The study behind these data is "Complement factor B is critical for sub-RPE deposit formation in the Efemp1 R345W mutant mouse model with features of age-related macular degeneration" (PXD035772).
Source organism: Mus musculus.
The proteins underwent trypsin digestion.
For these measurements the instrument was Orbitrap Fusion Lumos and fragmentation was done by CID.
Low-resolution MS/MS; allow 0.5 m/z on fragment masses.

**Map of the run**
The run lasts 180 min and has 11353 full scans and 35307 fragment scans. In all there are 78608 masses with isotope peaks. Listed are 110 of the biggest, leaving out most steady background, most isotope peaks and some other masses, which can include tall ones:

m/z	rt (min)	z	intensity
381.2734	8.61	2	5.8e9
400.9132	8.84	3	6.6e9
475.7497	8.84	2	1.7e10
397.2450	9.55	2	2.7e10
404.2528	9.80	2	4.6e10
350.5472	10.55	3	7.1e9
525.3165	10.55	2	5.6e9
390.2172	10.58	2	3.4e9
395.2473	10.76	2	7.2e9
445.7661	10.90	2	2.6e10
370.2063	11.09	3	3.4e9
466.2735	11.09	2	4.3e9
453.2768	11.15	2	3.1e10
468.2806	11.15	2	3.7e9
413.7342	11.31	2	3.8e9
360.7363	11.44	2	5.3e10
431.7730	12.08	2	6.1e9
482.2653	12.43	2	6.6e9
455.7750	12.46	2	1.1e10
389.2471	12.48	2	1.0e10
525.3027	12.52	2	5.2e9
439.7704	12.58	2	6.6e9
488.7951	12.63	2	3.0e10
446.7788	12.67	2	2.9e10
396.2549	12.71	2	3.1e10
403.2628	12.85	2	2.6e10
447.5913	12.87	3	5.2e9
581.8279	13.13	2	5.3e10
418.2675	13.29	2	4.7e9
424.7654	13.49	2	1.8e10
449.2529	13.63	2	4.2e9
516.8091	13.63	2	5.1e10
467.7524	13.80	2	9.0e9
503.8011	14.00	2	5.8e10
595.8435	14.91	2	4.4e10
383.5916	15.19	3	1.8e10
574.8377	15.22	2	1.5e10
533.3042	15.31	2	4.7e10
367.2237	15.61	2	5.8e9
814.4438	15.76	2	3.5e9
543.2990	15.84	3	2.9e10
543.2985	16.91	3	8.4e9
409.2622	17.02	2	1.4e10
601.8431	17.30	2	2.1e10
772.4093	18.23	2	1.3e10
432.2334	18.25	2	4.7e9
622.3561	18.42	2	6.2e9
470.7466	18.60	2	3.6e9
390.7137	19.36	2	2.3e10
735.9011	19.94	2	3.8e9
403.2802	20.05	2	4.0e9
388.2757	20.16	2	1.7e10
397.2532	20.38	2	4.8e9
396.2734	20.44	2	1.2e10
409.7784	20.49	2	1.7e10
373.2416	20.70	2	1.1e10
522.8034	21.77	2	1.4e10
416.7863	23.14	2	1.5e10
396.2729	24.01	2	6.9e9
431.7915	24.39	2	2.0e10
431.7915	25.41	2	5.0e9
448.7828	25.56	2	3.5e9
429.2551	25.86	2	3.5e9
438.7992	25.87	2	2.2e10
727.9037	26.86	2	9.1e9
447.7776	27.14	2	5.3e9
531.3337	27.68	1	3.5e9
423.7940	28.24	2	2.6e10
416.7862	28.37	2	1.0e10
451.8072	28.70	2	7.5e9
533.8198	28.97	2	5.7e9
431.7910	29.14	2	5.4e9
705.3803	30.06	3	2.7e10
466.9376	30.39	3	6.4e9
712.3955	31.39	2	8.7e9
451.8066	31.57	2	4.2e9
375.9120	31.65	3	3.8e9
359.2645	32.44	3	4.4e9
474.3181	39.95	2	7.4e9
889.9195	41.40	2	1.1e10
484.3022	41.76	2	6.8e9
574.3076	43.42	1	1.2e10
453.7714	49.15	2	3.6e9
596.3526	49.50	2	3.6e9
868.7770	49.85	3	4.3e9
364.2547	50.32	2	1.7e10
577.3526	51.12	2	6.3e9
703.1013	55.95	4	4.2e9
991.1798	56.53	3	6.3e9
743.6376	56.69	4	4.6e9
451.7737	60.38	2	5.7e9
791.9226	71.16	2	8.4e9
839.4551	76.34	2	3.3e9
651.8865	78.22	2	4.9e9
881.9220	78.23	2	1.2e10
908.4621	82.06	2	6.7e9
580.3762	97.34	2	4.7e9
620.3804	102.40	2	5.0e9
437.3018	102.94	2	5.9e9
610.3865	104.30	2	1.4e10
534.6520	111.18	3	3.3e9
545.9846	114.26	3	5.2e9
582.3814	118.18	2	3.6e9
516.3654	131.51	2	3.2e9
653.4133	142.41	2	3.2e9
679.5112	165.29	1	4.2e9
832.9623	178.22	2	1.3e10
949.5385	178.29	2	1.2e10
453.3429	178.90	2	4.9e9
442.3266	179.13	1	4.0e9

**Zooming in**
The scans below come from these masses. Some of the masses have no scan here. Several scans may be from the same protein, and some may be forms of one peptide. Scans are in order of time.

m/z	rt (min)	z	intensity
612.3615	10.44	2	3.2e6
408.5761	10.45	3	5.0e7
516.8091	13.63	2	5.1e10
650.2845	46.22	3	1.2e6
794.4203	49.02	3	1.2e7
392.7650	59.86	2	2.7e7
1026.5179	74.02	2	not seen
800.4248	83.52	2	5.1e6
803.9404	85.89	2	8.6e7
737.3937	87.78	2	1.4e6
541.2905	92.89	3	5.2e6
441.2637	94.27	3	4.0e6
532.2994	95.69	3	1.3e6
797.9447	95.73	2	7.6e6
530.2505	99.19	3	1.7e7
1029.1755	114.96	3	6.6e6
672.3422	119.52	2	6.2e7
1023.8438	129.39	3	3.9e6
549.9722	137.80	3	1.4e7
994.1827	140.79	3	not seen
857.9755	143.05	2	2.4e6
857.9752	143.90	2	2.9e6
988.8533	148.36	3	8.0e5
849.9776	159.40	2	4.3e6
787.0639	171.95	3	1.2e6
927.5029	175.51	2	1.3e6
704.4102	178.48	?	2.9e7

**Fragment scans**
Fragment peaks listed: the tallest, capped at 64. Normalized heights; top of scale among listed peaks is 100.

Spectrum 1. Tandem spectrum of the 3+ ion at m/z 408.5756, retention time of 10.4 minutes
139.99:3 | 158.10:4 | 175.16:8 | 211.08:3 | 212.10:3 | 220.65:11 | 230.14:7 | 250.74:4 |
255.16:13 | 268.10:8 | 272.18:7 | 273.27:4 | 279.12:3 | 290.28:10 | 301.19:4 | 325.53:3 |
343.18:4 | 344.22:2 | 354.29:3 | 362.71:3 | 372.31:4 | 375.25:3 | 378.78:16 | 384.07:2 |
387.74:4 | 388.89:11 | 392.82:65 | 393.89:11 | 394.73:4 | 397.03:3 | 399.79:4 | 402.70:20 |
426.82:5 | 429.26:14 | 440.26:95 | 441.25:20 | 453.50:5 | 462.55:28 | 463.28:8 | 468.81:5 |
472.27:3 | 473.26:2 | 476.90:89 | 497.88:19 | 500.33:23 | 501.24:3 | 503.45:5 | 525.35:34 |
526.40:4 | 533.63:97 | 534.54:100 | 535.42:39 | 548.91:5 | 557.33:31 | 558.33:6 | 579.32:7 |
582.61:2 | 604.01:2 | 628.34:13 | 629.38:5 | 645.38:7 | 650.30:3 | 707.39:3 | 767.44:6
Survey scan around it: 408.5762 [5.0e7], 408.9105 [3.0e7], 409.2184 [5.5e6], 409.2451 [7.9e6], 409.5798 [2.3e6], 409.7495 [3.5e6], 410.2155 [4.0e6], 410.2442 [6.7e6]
Ions assigned: 175.16: y1 | 272.18: y2 | 343.18: y3 | 440.26: y4 | 220.65: y4 2+ | 362.71: y7 2+ | 426.82: y9 2+ | 462.55: y10 2+ | 301.19: b1 | 372.31: b2 | 429.26: b3 | 500.33: b4 | 557.33: b5 | 628.34: b6 | 392.82: b7 2+ | 476.90: b9 2+ | 525.35: b10 2+ | 158.10: y1-NH3 | 255.16: y2-NH3 | 402.70: p-H2O 3+ | 501.24: b4 iso1 | 558.33: b5 iso1 | 629.38: b6 iso1
Possible peptides:
1) [TMT6plex]-AAGAGARPAPR	very strong
From: Cholinephosphotransferase 1 (Chpt1, Q8C025)

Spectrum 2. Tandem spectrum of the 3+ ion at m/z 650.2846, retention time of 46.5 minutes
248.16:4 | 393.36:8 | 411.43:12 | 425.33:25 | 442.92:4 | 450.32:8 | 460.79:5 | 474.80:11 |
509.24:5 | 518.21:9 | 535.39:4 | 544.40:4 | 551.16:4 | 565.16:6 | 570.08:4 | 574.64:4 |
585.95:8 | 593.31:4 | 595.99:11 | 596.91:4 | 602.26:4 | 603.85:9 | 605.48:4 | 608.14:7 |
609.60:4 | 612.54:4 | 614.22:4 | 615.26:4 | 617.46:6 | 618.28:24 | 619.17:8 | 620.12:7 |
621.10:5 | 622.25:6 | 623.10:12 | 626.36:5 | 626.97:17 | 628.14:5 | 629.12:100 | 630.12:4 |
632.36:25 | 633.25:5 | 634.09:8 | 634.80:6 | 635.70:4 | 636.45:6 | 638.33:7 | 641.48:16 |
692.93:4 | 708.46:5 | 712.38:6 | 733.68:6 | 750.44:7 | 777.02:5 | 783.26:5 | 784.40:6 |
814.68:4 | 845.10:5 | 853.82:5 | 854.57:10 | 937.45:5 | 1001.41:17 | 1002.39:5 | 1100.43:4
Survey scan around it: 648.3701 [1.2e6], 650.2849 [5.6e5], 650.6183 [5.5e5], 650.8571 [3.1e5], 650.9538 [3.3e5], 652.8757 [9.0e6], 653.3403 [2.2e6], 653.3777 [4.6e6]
Ions assigned: 450.32: y4 | 636.45: y6 | 783.26: y7 | 1001.41: y9 | 1100.43: y10 | 712.38: b4 | 425.33: b5 2+ | 474.80: b6 2+ | 518.21: b7 2+ | 750.44: b11 2+ | 618.28: y6-H2O | 619.17: y6-H2O iso1 | 1002.39: y9 iso1
Possible peptides:
1) [TMT6plex]-DM[Oxidation]GYHVSMM[Oxidation]ADSTSR	strong
2) [TMT6plex]-DM[Oxidation]GYHVSM[Oxidation]MADSTSR	very weak
From: V-type proton ATPase catalytic subunit A (Atp6v1a, P50516)

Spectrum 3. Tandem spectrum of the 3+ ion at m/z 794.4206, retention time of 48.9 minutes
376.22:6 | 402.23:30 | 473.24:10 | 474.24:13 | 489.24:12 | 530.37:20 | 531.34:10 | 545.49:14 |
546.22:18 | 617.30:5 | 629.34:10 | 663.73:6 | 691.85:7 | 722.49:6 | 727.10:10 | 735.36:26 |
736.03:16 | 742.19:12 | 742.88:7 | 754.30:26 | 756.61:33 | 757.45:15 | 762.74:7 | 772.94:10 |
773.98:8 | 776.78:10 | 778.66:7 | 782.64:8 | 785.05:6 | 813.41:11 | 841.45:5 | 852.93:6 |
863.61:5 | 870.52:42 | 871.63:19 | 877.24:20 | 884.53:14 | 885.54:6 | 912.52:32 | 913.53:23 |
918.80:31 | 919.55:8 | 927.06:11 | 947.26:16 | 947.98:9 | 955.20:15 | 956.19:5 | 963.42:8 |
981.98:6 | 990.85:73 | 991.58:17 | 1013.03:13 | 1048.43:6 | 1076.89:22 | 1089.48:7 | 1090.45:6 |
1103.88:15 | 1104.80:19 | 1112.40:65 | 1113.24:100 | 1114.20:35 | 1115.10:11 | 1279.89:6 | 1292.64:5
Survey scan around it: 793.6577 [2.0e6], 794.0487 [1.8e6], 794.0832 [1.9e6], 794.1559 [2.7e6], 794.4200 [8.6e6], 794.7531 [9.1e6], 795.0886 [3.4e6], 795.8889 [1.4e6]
Ions assigned: 376.22: y1 | 473.24: y2 | 530.37: y3 | 629.34: y4 | 757.45: y6 | 870.52: y7 | 735.36: y13 2+ | 785.05: y14 2+ | 918.80: y17 2+ | 947.26: y18 2+ | 990.85: y19 2+ | 402.23: b2 | 489.24: b3 | 546.22: b4 | 912.52: b8 | 691.85: b13 2+ | 756.61: b14 2+ | 841.45: b16 2+ | 877.24: b17 2+ | 955.20: b19 2+ | 813.41: b7 or y15 2+ | 871.63: y7 iso1 | 913.53: b8 iso1
Possible peptides:
1) [TMT6plex]-GDSGPP[Oxidation]GVP[Oxidation]GSRGEP[Oxidation]GAVGPK[TMT6plex]	moderate
From: Collagen alpha-2(VIII) chain (Col8a2, P25318), if the peptide is right

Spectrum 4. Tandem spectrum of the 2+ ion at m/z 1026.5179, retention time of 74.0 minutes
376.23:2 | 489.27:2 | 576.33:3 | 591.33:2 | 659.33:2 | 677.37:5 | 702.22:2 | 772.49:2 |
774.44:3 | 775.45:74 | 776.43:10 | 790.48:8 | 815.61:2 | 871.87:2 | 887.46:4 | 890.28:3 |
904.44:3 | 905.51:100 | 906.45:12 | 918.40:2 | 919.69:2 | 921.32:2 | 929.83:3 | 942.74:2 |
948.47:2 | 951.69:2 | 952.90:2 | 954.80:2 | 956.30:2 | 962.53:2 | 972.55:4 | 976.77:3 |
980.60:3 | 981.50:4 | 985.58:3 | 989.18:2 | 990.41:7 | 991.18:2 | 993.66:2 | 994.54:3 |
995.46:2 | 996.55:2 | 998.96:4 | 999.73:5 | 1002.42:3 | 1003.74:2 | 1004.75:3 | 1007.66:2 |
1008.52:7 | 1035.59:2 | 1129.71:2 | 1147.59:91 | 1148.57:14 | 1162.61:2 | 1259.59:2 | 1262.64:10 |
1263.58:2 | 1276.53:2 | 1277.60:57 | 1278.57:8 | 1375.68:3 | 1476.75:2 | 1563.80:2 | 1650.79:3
Ions assigned: 376.23: y1 | 591.33: y3 | 775.45: y5 | 1147.59: y8 | 1262.64: y9 | 1375.68: y10 | 1476.75: y11 | 1650.79: y13 | 489.27: b3 | 576.33: b4 | 677.37: b5 | 790.48: b6 | 905.51: b7 | 1002.42: b8 | 1162.61: b9 | 1277.60: b10 | 659.33: b5-H2O | 772.49: b6-H2O | 887.46: b7-H2O | 1259.59: b10-H2O | 776.43: y5 iso1 | 906.45: b7 iso1 | 1148.57: y8 iso1 | 1263.58: y9 iso1 | 1278.57: b10 iso1
Possible peptides:
1) [TMT6plex]-TASSTLDPC[Carbamidomethyl]DPSSQK[TMT6plex]	very strong
From: Ribosomal RNA processing protein 1 homolog B (Rrp1b, Q91YK2)

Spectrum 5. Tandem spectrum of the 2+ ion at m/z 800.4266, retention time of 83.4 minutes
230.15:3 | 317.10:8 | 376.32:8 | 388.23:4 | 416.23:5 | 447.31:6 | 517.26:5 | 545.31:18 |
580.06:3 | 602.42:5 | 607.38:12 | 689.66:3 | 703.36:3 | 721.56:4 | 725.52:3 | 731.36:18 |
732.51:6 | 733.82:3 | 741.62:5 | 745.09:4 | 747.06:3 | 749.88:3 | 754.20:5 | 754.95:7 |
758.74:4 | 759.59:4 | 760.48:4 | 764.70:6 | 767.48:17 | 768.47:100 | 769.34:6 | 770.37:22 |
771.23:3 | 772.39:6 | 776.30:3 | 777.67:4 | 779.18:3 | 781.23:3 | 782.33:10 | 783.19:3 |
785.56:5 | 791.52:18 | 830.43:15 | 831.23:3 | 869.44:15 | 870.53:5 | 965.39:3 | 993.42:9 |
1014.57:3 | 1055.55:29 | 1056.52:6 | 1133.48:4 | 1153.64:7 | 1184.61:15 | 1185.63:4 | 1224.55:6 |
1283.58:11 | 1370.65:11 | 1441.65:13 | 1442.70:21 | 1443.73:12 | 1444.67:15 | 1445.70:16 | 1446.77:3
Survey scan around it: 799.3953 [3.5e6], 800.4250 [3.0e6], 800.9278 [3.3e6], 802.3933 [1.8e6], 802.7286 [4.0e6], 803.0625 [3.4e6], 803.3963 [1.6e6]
Ions assigned: 376.32: y1 | 447.31: y2 | 607.38: y3 | 770.37: y4 | 869.44: y5 | 1055.55: y7 | 1184.61: y8 | 1283.58: y9 | 317.10: b1 | 416.23: b2 | 545.31: b3 | 602.42: b4 | 731.36: b5 | 830.43: b6 | 993.42: b7 | 1153.64: b8 | 1224.55: b9 | 388.23: a2 | 517.26: a3 | 703.36: a5 | 791.52: p-H2O 2+ | 732.51: b5 iso1 | 771.23: y4 iso1 | 870.53: y5 iso1 | 1056.52: y7 iso1 | 1185.63: y8 iso1
Possible peptides:
1) [TMT6plex]-SVEGEVYC[Carbamidomethyl]AK[TMT6plex]	very strong
From: Protein FAM83A (Fam83a, Q8K2P2)

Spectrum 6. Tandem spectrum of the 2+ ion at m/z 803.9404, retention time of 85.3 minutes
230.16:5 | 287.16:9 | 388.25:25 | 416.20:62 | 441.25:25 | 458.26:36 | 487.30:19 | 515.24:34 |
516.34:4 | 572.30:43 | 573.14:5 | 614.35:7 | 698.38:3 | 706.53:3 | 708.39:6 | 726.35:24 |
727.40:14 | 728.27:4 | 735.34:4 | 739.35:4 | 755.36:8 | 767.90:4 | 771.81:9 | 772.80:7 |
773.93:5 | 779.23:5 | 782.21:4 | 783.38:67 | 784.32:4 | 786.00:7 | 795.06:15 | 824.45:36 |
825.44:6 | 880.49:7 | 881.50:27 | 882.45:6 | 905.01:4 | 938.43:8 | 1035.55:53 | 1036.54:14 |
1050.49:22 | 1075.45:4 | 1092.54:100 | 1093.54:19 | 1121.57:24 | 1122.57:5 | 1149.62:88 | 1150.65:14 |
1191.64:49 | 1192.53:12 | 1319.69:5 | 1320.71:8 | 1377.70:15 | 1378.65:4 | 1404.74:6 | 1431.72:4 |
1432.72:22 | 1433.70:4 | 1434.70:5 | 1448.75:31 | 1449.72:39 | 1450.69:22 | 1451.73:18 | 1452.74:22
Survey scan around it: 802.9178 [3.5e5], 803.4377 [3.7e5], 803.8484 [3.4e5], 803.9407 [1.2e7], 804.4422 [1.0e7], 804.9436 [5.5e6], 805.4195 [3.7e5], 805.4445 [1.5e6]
Ions assigned: 458.26: y4 | 614.35: y6 | 727.40: y7 | 824.45: y8 | 881.50: y9 | 938.43: y10 | 1035.55: y11 | 1092.54: y12 | 1191.64: y13 | 1320.71: y14 | 287.16: b1 | 416.20: b2 | 515.24: b3 | 572.30: b4 | 726.35: b6 | 783.38: b7 | 880.49: b8 | 1050.49: b10 | 1149.62: b11 | 1319.69: b13 | 1432.72: b14 | 1075.45: y12-NH3 | 708.39: b6-H2O | 388.25: a2 | 487.30: a3 | 698.38: a6 | 755.36: a7 | 1121.57: a11 | 1404.74: a14 | 441.25: y4-NH3 or y9 2+ | 795.06: p-H2O 2+ | 516.34: b3 iso1 | 573.14: b4 iso1 | 728.27: y7 iso1 | 784.32: b7 iso1 | 825.44: y8 iso1 | 882.45: y9 iso1 | 1036.54: y11 iso1 | 1093.54: y12 iso1 | 1150.65: b11 iso1 | 1192.53: y13 iso1 | 1433.70: b14 iso1
Possible peptides:
1) [TMT6plex]-GEVGPGGPP[Oxidation]GVP[Oxidation]GIR	moderate
From: Collagen alpha-2(VIII) chain (Col8a2, P25318), if the peptide is right

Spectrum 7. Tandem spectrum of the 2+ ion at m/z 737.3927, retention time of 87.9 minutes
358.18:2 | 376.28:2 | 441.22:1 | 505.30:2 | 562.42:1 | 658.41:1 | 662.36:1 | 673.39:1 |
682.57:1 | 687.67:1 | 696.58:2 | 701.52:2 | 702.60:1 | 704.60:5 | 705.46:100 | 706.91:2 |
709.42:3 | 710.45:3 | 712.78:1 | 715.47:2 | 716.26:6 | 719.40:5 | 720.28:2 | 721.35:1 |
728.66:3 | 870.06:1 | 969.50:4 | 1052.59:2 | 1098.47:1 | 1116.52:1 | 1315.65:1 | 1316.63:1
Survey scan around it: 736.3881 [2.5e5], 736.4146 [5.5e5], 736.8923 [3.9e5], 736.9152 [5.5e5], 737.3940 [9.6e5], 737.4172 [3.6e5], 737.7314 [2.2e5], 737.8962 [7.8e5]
Ions assigned: 376.28: y1 | 709.42: y4 | 358.18: b1
Possible peptides:
1) [TMT6plex]-QM[Oxidation]PYFGEK[TMT6plex]	strong
From: Unconventional myosin-Ie (Myo1e, E9Q634)

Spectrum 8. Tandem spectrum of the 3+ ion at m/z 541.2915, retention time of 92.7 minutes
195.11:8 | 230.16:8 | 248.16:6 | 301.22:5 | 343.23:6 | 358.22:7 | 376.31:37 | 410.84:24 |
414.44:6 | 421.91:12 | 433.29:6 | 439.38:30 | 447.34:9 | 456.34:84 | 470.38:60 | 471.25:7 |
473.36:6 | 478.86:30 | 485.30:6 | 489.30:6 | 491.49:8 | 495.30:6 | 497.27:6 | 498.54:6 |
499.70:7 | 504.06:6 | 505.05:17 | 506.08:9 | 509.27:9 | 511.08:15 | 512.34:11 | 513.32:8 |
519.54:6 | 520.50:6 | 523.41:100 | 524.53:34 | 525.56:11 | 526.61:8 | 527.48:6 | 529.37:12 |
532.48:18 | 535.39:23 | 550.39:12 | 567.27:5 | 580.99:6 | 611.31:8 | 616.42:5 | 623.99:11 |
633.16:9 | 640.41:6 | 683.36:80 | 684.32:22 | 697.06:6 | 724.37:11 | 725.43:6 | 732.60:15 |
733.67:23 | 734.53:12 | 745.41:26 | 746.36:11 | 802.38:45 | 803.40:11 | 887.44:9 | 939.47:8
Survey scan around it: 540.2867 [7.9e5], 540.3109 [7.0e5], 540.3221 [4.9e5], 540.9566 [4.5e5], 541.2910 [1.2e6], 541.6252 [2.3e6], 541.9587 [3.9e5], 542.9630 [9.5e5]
Ions assigned: 376.31: y1 | 523.41: y2 | 683.36: y3 | 410.84: y4 2+ | 439.38: y5 2+ | 640.41: y8 2+ | 343.23: b1 | 456.34: b2 | 616.42: b3 | 745.41: b4 | 802.38: b5 | 939.47: b6 | 470.38: b6 2+ | 550.39: b7 2+ | 623.99: b8 2+ | 358.22: y1-H2O | 535.39: p-H2O 3+ | 524.53: y2 iso1 | 684.32: y3 iso1 | 746.36: b4 iso1 | 803.40: b5 iso1
Possible peptides:
1) [TMT6plex]-IIC[Carbamidomethyl]EGHC[Carbamidomethyl]FK[TMT6plex]	very strong
From: Galectin-9 (Lgals9, O08573)

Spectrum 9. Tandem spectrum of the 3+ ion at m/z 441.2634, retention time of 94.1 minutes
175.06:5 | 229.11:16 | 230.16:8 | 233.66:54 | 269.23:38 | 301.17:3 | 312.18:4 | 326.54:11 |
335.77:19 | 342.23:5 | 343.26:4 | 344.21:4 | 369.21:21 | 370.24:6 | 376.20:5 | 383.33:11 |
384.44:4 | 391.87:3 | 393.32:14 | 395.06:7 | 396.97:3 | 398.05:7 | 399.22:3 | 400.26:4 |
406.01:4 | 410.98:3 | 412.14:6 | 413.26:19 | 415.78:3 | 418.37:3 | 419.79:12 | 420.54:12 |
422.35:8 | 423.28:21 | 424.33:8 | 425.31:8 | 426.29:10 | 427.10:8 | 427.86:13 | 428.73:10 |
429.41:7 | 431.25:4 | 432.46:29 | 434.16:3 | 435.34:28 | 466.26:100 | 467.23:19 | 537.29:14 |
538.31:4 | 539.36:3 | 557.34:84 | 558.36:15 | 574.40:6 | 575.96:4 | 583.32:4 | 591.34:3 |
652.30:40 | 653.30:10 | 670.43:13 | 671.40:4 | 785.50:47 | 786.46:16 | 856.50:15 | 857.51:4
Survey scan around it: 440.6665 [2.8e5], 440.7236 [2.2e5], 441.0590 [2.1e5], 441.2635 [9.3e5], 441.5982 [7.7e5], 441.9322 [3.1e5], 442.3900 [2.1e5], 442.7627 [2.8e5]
Ions assigned: 175.06: y1 | 312.18: y2 | 369.21: y3 | 466.26: y4 | 233.66: y4 2+ | 537.29: y5 | 269.23: y5 2+ | 652.30: y6 | 383.33: y7 2+ | 557.34: b3 | 670.43: b4 | 335.77: b4 2+ | 785.50: b5 | 393.32: b5 2+ | 856.50: b6 | 574.40: b9 2+ | 426.29: b2-H2O | 419.79: b6-H2O 2+ | 435.34: p-H2O 3+ | 370.24: y3 iso1 | 467.23: y4 iso1 | 538.31: y5 iso1 | 558.36: b3 iso1 | 653.30: y6 iso1 | 671.40: b4 iso1 | 786.46: b5 iso1 | 857.51: b6 iso1
Possible peptides:
1) [TMT6plex]-ITIIDAPGHR	very strong
From: Elongation factor 1-alpha 2 (Eef1a2, P62631)

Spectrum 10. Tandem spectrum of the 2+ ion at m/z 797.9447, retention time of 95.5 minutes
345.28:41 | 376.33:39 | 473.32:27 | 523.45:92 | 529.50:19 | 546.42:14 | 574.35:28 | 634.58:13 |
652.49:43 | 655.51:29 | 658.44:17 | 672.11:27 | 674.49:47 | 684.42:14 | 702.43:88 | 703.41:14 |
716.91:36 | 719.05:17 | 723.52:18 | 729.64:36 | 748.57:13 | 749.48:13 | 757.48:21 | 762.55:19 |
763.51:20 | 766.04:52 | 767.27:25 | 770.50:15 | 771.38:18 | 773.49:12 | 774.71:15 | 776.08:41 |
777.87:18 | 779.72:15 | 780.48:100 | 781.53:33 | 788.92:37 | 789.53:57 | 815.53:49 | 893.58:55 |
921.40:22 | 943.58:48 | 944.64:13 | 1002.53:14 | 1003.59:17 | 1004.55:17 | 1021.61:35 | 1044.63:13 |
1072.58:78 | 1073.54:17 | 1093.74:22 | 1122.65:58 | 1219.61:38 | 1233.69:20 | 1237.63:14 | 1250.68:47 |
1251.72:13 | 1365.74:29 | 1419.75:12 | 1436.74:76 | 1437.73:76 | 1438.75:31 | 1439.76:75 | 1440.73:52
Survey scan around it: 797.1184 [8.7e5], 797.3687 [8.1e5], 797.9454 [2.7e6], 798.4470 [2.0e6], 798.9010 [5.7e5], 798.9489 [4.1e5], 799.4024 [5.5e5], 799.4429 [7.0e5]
Ions assigned: 376.33: y1 | 523.45: y2 | 652.49: y3 | 780.48: y4 | 893.58: y5 | 1021.61: y6 | 1122.65: y7 | 1250.68: y8 | 345.28: b1 | 473.32: b2 | 574.35: b3 | 702.43: b4 | 815.53: b5 | 943.58: b6 | 1072.58: b7 | 1219.61: b8 | 762.55: y4-H2O | 763.51: y4-NH3 | 1003.59: y6-H2O | 1233.69: y8-NH3 | 684.42: b4-H2O | 546.42: a3 | 1044.63: a7 | 788.92: p-H2O 2+ | 703.41: b4 iso1 | 781.53: y4 iso1 | 944.64: b6 iso1 | 1073.54: b7 iso1 | 1251.72: y8 iso1
Possible peptides:
1) [TMT6plex]-DQTQIQEFK[TMT6plex]	very strong
From: Myosin regulatory light chain 11 (Myl11, P97457)

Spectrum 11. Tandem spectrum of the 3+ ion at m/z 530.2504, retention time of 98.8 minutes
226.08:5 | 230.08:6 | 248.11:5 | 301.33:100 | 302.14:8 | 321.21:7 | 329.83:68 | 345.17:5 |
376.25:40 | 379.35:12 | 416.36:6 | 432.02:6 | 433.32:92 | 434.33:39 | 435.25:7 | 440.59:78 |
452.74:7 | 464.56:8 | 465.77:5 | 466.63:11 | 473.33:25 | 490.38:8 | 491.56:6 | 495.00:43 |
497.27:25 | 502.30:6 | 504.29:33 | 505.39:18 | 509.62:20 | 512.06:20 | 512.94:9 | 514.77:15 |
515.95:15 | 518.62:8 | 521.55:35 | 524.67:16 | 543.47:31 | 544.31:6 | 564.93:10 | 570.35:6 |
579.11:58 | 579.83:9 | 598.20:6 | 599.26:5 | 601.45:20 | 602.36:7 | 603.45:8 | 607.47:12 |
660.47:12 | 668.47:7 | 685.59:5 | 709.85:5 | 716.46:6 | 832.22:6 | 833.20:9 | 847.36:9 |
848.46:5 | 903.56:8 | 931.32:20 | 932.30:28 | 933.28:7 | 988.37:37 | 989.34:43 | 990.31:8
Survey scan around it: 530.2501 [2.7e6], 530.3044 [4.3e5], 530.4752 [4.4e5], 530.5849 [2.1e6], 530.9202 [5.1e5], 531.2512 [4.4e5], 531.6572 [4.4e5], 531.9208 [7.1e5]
Ions assigned: no ion series assigned
Possible peptides: no confident match

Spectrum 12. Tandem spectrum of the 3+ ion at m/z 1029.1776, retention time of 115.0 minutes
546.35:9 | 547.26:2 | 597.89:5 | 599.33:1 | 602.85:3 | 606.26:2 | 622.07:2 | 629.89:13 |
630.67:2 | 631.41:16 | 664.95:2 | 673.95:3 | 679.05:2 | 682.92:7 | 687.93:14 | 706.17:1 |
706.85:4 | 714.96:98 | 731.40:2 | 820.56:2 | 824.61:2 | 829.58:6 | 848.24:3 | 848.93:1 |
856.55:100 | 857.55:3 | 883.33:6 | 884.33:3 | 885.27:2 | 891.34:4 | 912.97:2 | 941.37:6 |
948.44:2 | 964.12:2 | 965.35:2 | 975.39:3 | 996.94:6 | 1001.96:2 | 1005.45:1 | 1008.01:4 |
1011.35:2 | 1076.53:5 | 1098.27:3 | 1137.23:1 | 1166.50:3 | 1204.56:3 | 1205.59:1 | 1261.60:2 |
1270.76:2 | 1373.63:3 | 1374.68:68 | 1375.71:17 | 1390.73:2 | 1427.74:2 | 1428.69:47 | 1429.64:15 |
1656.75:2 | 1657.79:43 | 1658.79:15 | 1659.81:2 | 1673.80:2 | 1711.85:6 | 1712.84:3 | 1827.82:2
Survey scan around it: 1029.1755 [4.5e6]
Ions assigned: 546.35: y3 | 731.40: y5 | 975.39: y7 | 629.89: y10 2+ | 1428.69: y12 | 714.96: y12 2+ | 1711.85: y15 | 856.55: y15 2+ | 912.97: y16 2+ | 941.37: y17 2+ | 1098.27: y20 2+ | 606.26: b4 | 891.34: b7 | 948.44: b8 | 1076.53: b9 | 1204.56: b10 | 1261.60: b11 | 631.41: b11 2+ | 1374.68: b12 | 687.93: b12 2+ | 1657.79: b15 | 829.58: b15 2+ | 1827.82: b17 | 1270.76: b24 2+ | 547.26: y3 iso1 | 1205.59: b10 iso1 | 1375.71: b12 iso1 | 1429.64: y12 iso1 | 1658.79: b15 iso1 | 1712.84: y15 iso1
Possible peptides:
1) [TMT6plex]-M[Oxidation]GATGPMGQQGIP[Oxidation]GIP[Oxidation]GP[Oxidation]P[Oxidation]GPM[Oxidation]GQP[Oxidation]GK[TMT6plex]	very weak
2) [TMT6plex]-M[Oxidation]GATGPMGQQGIP[Oxidation]GIP[Oxidation]GP[Oxidation]P[Oxidation]GP[Oxidation]MGQP[Oxidation]GK[TMT6plex]	very weak
3) [TMT6plex]-MGATGPM[Oxidation]GQQGIP[Oxidation]GIP[Oxidation]GP[Oxidation]P[Oxidation]GPM[Oxidation]GQP[Oxidation]GK[TMT6plex]	very weak
4) [TMT6plex]-M[Oxidation]GATGPMGQQGIP[Oxidation]GIP[Oxidation]GPP[Oxidation]GP[Oxidation]M[Oxidation]GQP[Oxidation]GK[TMT6plex]	very weak
From: Collagen alpha-1(XVI) chain (Col16a1, Q8BLX7), if the peptide is right

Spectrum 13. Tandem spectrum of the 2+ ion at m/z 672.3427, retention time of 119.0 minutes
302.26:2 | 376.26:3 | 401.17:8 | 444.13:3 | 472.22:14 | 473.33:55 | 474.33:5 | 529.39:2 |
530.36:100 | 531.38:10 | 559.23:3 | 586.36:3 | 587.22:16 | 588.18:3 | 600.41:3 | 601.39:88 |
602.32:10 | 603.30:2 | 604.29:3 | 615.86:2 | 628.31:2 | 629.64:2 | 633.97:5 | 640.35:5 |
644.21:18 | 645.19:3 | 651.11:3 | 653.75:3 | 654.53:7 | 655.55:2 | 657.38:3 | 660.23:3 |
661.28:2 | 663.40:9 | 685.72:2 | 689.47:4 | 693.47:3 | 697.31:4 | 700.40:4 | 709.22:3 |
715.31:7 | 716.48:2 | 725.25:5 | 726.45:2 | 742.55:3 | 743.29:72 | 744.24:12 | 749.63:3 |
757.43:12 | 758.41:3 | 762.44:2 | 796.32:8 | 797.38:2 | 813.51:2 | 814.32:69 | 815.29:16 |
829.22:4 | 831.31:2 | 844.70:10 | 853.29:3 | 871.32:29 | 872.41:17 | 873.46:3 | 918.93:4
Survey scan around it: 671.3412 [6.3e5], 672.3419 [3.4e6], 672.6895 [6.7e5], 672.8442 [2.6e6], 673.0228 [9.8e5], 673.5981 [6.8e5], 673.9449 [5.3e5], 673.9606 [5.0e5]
Ions assigned: 401.17: y3 | 472.22: y4 | 700.40: y6 | 871.32: y8 | 473.33: b2 | 644.21: b4 | 853.29: y8-H2O | 559.23: a3 | 587.22: b3 or y5 | 757.43: y7 or b5 | 663.40: p-H2O 2+ | 474.33: b2 iso1 | 645.19: b4 iso1
Possible peptides:
1) [TMT6plex]-NENGIDAEPR	strong
From: Transmembrane protein 237 (Tmem237, Q3V0J1)

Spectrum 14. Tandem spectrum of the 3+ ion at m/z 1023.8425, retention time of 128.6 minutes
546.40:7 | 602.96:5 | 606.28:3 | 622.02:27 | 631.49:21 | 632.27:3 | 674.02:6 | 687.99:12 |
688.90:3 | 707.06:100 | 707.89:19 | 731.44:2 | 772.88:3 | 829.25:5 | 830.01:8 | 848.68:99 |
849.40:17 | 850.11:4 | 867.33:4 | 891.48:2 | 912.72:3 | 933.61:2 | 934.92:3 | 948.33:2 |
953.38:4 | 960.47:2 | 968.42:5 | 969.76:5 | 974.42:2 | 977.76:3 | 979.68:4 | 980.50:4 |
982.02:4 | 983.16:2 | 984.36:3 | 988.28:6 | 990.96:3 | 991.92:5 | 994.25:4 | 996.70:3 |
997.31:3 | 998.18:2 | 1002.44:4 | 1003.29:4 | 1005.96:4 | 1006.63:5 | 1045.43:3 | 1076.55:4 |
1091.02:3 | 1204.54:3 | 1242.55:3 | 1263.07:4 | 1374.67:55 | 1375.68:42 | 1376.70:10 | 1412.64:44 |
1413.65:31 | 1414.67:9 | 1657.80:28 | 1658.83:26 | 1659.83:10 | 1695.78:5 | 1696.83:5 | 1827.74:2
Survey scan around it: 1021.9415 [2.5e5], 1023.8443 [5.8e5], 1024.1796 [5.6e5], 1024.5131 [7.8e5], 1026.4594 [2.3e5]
Ions assigned: 546.40: y3 | 731.44: y5 | 1242.55: y10 | 622.02: y10 2+ | 1412.64: y12 | 707.06: y12 2+ | 1695.78: y15 | 848.68: y15 2+ | 933.61: y17 2+ | 606.28: b4 | 891.48: b7 | 948.33: b8 | 1076.55: b9 | 1204.54: b10 | 631.49: b11 2+ | 1374.67: b12 | 687.99: b12 2+ | 772.88: b14 2+ | 1657.80: b15 | 1827.74: b17 | 1375.68: b12 iso1 | 1413.65: y12 iso1 | 1658.83: b15 iso1 | 1696.83: y15 iso1
Possible peptides:
1) [TMT6plex]-M[Oxidation]GATGPMGQQGIP[Oxidation]GIP[Oxidation]GPP[Oxidation]GPM[Oxidation]GQP[Oxidation]GK[TMT6plex]	very weak
2) [TMT6plex]-M[Oxidation]GATGPMGQQGIP[Oxidation]GIP[Oxidation]GP[Oxidation]P[Oxidation]GPMGQP[Oxidation]GK[TMT6plex]	very weak
3) [TMT6plex]-M[Oxidation]GATGPMGQQGIP[Oxidation]GIP[Oxidation]GPP[Oxidation]GP[Oxidation]MGQP[Oxidation]GK[TMT6plex]	very weak
From: Collagen alpha-1(XVI) chain (Col16a1, Q8BLX7), if the peptide is right

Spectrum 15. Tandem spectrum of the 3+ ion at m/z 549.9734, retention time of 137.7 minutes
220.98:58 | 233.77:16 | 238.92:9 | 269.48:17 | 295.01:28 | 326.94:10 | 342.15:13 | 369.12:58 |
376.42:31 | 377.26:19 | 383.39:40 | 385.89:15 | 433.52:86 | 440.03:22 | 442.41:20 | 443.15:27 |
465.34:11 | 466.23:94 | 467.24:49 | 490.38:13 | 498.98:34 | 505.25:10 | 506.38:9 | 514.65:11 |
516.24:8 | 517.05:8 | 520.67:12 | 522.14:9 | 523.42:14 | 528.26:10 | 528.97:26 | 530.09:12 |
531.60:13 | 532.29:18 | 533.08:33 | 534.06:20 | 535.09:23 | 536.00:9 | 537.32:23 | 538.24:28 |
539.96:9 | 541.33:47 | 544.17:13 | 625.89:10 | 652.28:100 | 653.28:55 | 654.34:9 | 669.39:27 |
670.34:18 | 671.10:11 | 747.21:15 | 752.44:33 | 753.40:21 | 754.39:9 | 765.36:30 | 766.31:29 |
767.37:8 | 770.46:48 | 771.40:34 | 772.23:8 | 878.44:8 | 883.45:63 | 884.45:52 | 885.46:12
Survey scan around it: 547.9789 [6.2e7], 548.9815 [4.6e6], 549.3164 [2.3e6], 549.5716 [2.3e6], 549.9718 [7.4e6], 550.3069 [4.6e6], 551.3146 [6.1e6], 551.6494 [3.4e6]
Relative to scan 9, this peptide measures about 326.13 Da heavier. The peaks in common include that scan's y3, y4, y4 2+, y5, y6 and y7 2+. Shifted by that mass, divided by the ion's charge: scan 9's b3 to 883.45 (b5 here), b4 2+ to 498.98 (b6 2+ here).
Ions assigned: 369.12: y3 | 466.23: y4 | 233.77: y4 2+ | 537.32: y5 | 652.28: y6 | 765.36: y7 | 383.39: y7 2+ | 878.44: y8 | 440.03: y8 2+ | 490.38: y9 2+ | 669.39: b3 | 770.46: b4 | 883.45: b5 | 498.98: b6 2+ | 752.44: b4-H2O | 528.26: a2 | 544.17: p-H2O 3+ | 653.28: y6 iso1
Possible peptides:
1) [TMT6plex]-YYITIIDAPGHR	very strong
From: Elongation factor 1-alpha 2 (Eef1a2, P62631)

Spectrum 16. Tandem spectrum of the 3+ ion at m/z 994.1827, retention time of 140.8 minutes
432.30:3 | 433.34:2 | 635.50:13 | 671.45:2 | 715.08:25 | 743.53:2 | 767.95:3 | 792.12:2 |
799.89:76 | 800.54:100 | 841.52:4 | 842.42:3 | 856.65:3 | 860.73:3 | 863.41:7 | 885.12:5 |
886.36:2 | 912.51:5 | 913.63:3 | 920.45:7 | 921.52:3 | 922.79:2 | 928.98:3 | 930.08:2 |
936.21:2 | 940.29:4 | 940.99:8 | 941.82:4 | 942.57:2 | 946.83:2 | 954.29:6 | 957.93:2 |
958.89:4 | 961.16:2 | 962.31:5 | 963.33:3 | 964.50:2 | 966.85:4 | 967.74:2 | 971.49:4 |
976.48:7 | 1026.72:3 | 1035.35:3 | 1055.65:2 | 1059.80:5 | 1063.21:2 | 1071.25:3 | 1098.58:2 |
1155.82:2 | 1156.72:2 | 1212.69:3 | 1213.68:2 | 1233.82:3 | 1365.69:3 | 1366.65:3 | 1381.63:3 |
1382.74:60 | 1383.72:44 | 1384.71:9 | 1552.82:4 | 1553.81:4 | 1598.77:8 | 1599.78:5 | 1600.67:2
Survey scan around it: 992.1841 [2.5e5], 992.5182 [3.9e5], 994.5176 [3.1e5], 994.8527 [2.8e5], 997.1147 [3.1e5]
Ions assigned: 863.41: y6 | 432.30: y6 2+ | 920.45: y7 | 715.08: y12 2+ | 743.53: y13 2+ | 1598.77: y14 | 799.89: y14 2+ | 856.65: y15 2+ | 885.12: y16 2+ | 1233.82: y24 2+ | 671.45: b5 | 841.52: b7 | 912.51: b8 | 1098.58: b10 | 1212.69: b11 | 635.50: b12 2+ | 1382.74: b13 | 1552.82: b15 | 1365.69: b13-NH3 | 842.42: b7 iso1 | 913.63: b8 iso1 | 921.52: y7 iso1 | 1213.68: b11 iso1 | 1366.65: b13-NH3 iso1 | 1383.72: b13 iso1 | 1553.81: b15 iso1 | 1599.78: y14 iso1
Possible peptides:
1) [TMT6plex]-GDIGVGIAGENGLP[Oxidation]GP[Oxidation]P[Oxidation]GPQGPP[Oxidation]GYGK[TMT6plex]	very weak
2) [TMT6plex]-GDIGVGIAGENGLP[Oxidation]GPP[Oxidation]GP[Oxidation]QGPP[Oxidation]GYGK[TMT6plex]	very weak
From: Collagen alpha-1(XVI) chain (Col16a1, Q8BLX7), if the peptide is right

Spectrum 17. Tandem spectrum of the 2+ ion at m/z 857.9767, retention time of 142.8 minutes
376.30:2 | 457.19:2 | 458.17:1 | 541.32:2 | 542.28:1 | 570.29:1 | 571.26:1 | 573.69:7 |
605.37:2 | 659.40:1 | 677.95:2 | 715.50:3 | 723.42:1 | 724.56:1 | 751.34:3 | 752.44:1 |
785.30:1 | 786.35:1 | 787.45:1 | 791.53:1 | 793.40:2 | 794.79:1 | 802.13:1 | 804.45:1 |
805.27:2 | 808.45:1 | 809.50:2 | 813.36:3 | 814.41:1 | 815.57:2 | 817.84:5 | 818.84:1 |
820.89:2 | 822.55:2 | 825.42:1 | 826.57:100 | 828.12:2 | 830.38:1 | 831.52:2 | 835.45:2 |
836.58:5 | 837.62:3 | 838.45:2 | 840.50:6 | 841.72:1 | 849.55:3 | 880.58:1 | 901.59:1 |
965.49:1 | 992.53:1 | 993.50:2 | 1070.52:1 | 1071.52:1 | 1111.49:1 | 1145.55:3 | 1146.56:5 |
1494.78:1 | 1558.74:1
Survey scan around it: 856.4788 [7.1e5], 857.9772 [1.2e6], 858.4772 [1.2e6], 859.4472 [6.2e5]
Ions assigned: 836.58: y5 | 751.34: b5 | 1146.56: y8-H2O | 752.44: b5 iso1 | 837.62: y5 iso1
Possible peptides:
1) [TMT6plex]-ASYAEQLSM[Oxidation]LK[TMT6plex]	strong
From: Nuclear mitotic apparatus protein 1 (Numa1, E9Q7G0)

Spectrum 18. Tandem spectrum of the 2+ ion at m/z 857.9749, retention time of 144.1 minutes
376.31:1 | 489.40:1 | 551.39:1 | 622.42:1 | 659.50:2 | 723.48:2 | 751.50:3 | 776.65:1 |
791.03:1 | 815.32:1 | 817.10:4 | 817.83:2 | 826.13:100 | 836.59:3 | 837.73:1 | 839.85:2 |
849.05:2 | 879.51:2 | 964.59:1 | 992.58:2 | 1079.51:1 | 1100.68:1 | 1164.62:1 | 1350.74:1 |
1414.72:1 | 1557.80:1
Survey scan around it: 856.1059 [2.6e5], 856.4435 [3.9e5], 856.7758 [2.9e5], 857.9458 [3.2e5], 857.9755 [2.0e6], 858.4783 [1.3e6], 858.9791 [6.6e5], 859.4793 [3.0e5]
Ions assigned: 376.31: y1 | 489.40: y2 | 836.59: y5 | 551.39: b3 | 622.42: b4 | 751.50: b5 | 879.51: b6 | 992.58: b7 | 837.73: y5 iso1
Possible peptides:
1) [TMT6plex]-ASYAEQLSM[Oxidation]LK[TMT6plex]	strong
From: Nuclear mitotic apparatus protein 1 (Numa1, E9Q7G0)

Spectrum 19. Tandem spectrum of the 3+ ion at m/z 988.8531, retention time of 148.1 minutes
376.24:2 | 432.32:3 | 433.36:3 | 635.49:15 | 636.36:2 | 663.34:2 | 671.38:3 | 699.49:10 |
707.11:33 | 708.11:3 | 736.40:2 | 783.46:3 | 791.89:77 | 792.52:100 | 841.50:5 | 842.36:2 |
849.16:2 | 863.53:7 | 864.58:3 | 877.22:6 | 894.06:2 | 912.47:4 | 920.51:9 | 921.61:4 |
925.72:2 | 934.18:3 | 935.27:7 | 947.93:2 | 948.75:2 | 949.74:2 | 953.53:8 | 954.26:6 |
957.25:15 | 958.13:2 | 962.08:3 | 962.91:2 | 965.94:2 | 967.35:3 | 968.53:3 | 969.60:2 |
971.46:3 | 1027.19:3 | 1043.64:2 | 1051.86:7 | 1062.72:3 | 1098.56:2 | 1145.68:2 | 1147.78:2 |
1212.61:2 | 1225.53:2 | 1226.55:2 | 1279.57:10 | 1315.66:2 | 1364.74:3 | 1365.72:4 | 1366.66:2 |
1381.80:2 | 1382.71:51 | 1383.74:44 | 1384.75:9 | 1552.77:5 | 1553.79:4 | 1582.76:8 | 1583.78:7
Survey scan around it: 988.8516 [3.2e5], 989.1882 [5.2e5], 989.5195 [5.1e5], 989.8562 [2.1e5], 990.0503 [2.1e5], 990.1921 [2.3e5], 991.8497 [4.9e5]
Ions assigned: 376.24: y1 | 863.53: y6 | 432.32: y6 2+ | 920.51: y7 | 1145.68: y9 | 1315.66: y11 | 707.11: y12 2+ | 1582.76: y14 | 791.89: y14 2+ | 934.18: y17 2+ | 1027.19: y19 2+ | 1062.72: y20 2+ | 671.38: b5 | 841.50: b7 | 912.47: b8 | 1098.56: b10 | 1212.61: b11 | 635.49: b12 2+ | 1382.71: b13 | 1552.77: b15 | 1364.74: b13-H2O | 1365.72: b13-NH3 | 842.36: b7 iso1 | 864.58: y6 iso1 | 921.61: y7 iso1 | 1366.66: b13-NH3 iso1 | 1383.74: b13 iso1 | 1553.79: b15 iso1 | 1583.78: y14 iso1
Possible peptides:
1) [TMT6plex]-GDIGVGIAGENGLP[Oxidation]GPP[Oxidation]GPQGPP[Oxidation]GYGK[TMT6plex]	moderate
From: Collagen alpha-1(XVI) chain (Col16a1, Q8BLX7), if the peptide is right

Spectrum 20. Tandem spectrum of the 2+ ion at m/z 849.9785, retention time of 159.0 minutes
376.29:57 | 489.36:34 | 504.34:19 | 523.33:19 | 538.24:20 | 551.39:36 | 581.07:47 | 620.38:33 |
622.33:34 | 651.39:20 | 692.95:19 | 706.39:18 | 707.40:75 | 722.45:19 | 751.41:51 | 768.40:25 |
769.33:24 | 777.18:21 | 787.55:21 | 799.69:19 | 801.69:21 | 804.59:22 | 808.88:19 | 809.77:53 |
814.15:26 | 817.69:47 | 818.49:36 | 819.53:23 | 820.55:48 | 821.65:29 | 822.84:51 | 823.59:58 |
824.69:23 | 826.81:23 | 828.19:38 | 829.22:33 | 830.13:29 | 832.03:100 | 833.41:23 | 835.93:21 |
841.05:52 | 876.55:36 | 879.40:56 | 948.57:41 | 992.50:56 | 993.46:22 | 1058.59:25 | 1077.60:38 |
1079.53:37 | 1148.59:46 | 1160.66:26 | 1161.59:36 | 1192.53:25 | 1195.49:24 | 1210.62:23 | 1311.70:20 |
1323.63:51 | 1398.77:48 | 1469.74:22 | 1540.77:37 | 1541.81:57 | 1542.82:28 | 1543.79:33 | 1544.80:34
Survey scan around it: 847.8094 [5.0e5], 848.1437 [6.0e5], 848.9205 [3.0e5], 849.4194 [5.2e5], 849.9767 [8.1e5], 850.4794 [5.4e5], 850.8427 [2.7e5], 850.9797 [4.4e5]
Relative to scan 18, the neutral mass is about 15.99 Da lighter. Shared peaks include that scan's b3, b4, b5, b6, b7, y1 and y2. Moved by the same mass: that scan's y5 to 820.55.
Ions assigned: 376.29: y1 | 489.36: y2 | 620.38: y3 | 707.40: y4 | 820.55: y5 | 948.57: y6 | 1077.60: y7 | 1148.59: y8 | 1311.70: y9 | 1398.77: y10 | 551.39: b3 | 622.33: b4 | 751.41: b5 | 879.40: b6 | 992.50: b7 | 1079.53: b8 | 1210.62: b9 | 1323.63: b10 | 1192.53: b9-H2O | 523.33: a3 | 841.05: p-H2O 2+ | 821.65: y5 iso1 | 993.46: b7 iso1
Possible peptides:
1) [TMT6plex]-ASYAEQLSMLK[TMT6plex]	very strong
From: Nuclear mitotic apparatus protein 1 (Numa1, E9Q7G0)

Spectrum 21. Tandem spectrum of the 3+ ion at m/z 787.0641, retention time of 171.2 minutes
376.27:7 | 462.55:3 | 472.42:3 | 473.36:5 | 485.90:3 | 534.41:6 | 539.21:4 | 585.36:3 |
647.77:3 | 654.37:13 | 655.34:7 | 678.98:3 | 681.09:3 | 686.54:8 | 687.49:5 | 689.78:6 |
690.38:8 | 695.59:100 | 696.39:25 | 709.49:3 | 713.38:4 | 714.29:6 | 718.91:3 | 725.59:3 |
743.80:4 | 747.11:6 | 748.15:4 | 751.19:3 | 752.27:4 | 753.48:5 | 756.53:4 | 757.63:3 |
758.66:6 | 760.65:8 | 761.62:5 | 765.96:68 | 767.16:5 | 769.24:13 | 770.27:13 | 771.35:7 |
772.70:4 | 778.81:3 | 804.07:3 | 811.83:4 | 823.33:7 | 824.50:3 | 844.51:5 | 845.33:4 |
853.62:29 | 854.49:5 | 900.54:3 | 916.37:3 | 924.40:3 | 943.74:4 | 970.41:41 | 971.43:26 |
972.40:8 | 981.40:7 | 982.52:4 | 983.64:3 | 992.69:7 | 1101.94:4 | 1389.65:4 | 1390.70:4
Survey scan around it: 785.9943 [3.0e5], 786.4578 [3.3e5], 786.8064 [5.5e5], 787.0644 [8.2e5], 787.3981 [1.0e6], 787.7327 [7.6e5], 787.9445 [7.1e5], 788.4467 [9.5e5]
Ions assigned: 376.27: y1 | 539.21: y2 | 654.37: y3 | 753.48: y4 | 924.40: y6 | 981.40: y7 | 1389.65: y11 | 695.59: y11 2+ | 769.24: y12 2+ | 752.27: b4 | 823.33: b5 | 970.41: b6 | 689.78: b10 2+ | 853.62: b14 2+ | 686.54: y11-H2O 2+ | 655.34: y3 iso1 | 824.50: b5 iso1 | 971.43: b6 iso1 | 982.52: y7 iso1
Possible peptides:
1) [TMT6plex]-NM[Oxidation]W[Trp->Kynurenin]AAFPPDVGGNVDYK[TMT6plex]	strong
From: Myosin regulatory light chain 11 (Myl11, P97457)

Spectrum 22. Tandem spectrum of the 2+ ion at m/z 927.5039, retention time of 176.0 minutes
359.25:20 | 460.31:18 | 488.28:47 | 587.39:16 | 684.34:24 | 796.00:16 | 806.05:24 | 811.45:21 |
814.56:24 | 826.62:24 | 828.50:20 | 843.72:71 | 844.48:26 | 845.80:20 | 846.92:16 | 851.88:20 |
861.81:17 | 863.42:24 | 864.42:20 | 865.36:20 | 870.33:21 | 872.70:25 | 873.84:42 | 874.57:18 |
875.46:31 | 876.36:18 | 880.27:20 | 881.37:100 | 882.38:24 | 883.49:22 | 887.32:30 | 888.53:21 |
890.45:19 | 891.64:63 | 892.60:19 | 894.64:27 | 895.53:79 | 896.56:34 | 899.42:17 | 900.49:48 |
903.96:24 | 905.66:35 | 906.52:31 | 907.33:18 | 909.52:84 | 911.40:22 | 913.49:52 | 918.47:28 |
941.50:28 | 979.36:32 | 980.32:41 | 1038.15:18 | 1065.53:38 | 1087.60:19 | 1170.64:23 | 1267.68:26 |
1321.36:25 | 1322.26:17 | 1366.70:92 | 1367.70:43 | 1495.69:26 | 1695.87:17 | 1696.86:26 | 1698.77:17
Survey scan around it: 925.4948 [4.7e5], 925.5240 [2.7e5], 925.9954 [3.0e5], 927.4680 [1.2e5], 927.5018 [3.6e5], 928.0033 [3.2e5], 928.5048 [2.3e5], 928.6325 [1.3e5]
Ions assigned: 587.39: y5 | 814.56: y7 | 913.49: y8 | 1170.64: y11 | 1366.70: y13 | 488.28: b2 | 684.34: b4 | 941.50: b7 | 1267.68: b10 | 460.31: a2 | 359.25: y3 or b1 | 1495.69: b12 or y14 | 918.47: p-H2O 2+ | 1367.70: y13 iso1
Possible peptides:
1) [TMT6plex]-EEPVAADVINPMALR	very strong
From: U4/U6.U5 tri-snRNP-associated protein 1 (Sart1, Q9Z315)

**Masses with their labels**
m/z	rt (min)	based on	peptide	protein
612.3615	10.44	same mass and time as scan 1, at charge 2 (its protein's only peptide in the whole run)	[TMT6plex]-AAGAGARPAPR	Chpt1 (rests on one peptide)
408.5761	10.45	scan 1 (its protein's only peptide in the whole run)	[TMT6plex]-AAGAGARPAPR	Chpt1 (rests on one peptide)
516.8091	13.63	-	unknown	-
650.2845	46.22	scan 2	[TMT6plex]-DM[Oxidation]GYHVSMM[Oxidation]ADSTSR (site uncertain)	Atp6v1a
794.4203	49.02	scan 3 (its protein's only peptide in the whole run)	[TMT6plex]-GDSGPP[Oxidation]GVP[Oxidation]GSRGEP[Oxidation]GAVGPK[TMT6plex] (uncertain)	Col8a2, if the peptide is right (rests on one peptide)
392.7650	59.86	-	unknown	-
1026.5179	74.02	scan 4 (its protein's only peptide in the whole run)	[TMT6plex]-TASSTLDPC[Carbamidomethyl]DPSSQK[TMT6plex]	Rrp1b (rests on one peptide)
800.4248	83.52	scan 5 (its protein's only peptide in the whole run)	[TMT6plex]-SVEGEVYC[Carbamidomethyl]AK[TMT6plex]	Fam83a (rests on one peptide)
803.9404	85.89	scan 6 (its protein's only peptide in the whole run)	[TMT6plex]-GEVGPGGPP[Oxidation]GVP[Oxidation]GIR (uncertain)	Col8a2, if the peptide is right (rests on one peptide)
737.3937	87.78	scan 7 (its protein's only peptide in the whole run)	[TMT6plex]-QM[Oxidation]PYFGEK[TMT6plex]	Myo1e (rests on one peptide)
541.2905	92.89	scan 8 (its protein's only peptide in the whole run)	[TMT6plex]-IIC[Carbamidomethyl]EGHC[Carbamidomethyl]FK[TMT6plex]	Lgals9 (rests on one peptide)
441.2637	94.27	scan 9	[TMT6plex]-ITIIDAPGHR	Eef1a2
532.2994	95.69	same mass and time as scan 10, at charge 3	[TMT6plex]-DQTQIQEFK[TMT6plex]	Myl11
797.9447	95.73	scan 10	[TMT6plex]-DQTQIQEFK[TMT6plex]	Myl11
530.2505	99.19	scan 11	unknown	-
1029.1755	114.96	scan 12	[TMT6plex]-M[Oxidation]GATGPMGQQGIP[Oxidation]GIP[Oxidation]GP[Oxidation]P[Oxidation]GPM[Oxidation]GQP[Oxidation]GK[TMT6plex] (only a guess)	Col16a1, if the peptide is right
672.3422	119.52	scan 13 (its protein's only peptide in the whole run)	[TMT6plex]-NENGIDAEPR	Tmem237 (rests on one peptide)
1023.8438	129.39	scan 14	[TMT6plex]-M[Oxidation]GATGPMGQQGIP[Oxidation]GIP[Oxidation]GPP[Oxidation]GPM[Oxidation]GQP[Oxidation]GK[TMT6plex] (only a guess)	Col16a1, if the peptide is right
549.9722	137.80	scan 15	[TMT6plex]-YYITIIDAPGHR	Eef1a2
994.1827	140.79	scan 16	[TMT6plex]-GDIGVGIAGENGLP[Oxidation]GP[Oxidation]P[Oxidation]GPQGPP[Oxidation]GYGK[TMT6plex] (only a guess)	Col16a1, if the peptide is right
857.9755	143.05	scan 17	[TMT6plex]-ASYAEQLSM[Oxidation]LK[TMT6plex]	Numa1
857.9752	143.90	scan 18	[TMT6plex]-ASYAEQLSM[Oxidation]LK[TMT6plex]	Numa1
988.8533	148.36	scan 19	[TMT6plex]-GDIGVGIAGENGLP[Oxidation]GPP[Oxidation]GPQGPP[Oxidation]GYGK[TMT6plex] (uncertain)	Col16a1, if the peptide is right
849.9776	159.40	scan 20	[TMT6plex]-ASYAEQLSMLK[TMT6plex]	Numa1
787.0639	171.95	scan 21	[TMT6plex]-NM[Oxidation]W[Trp->Kynurenin]AAFPPDVGGNVDYK[TMT6plex]	Myl11
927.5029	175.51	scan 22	[TMT6plex]-EEPVAADVINPMALR	Sart1
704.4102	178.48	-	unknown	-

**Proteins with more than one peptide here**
- Scans 9 and 15: 2 peptides of Elongation factor 1-alpha 2 (Eef1a2, P62631). These scans cover residues 85-96 of its 463 residues.
- Scans 10 and 21: 2 peptides of Myosin regulatory light chain 11 (Myl11, P97457). These scans cover residues 23-31 and 138-154 of its 169 residues.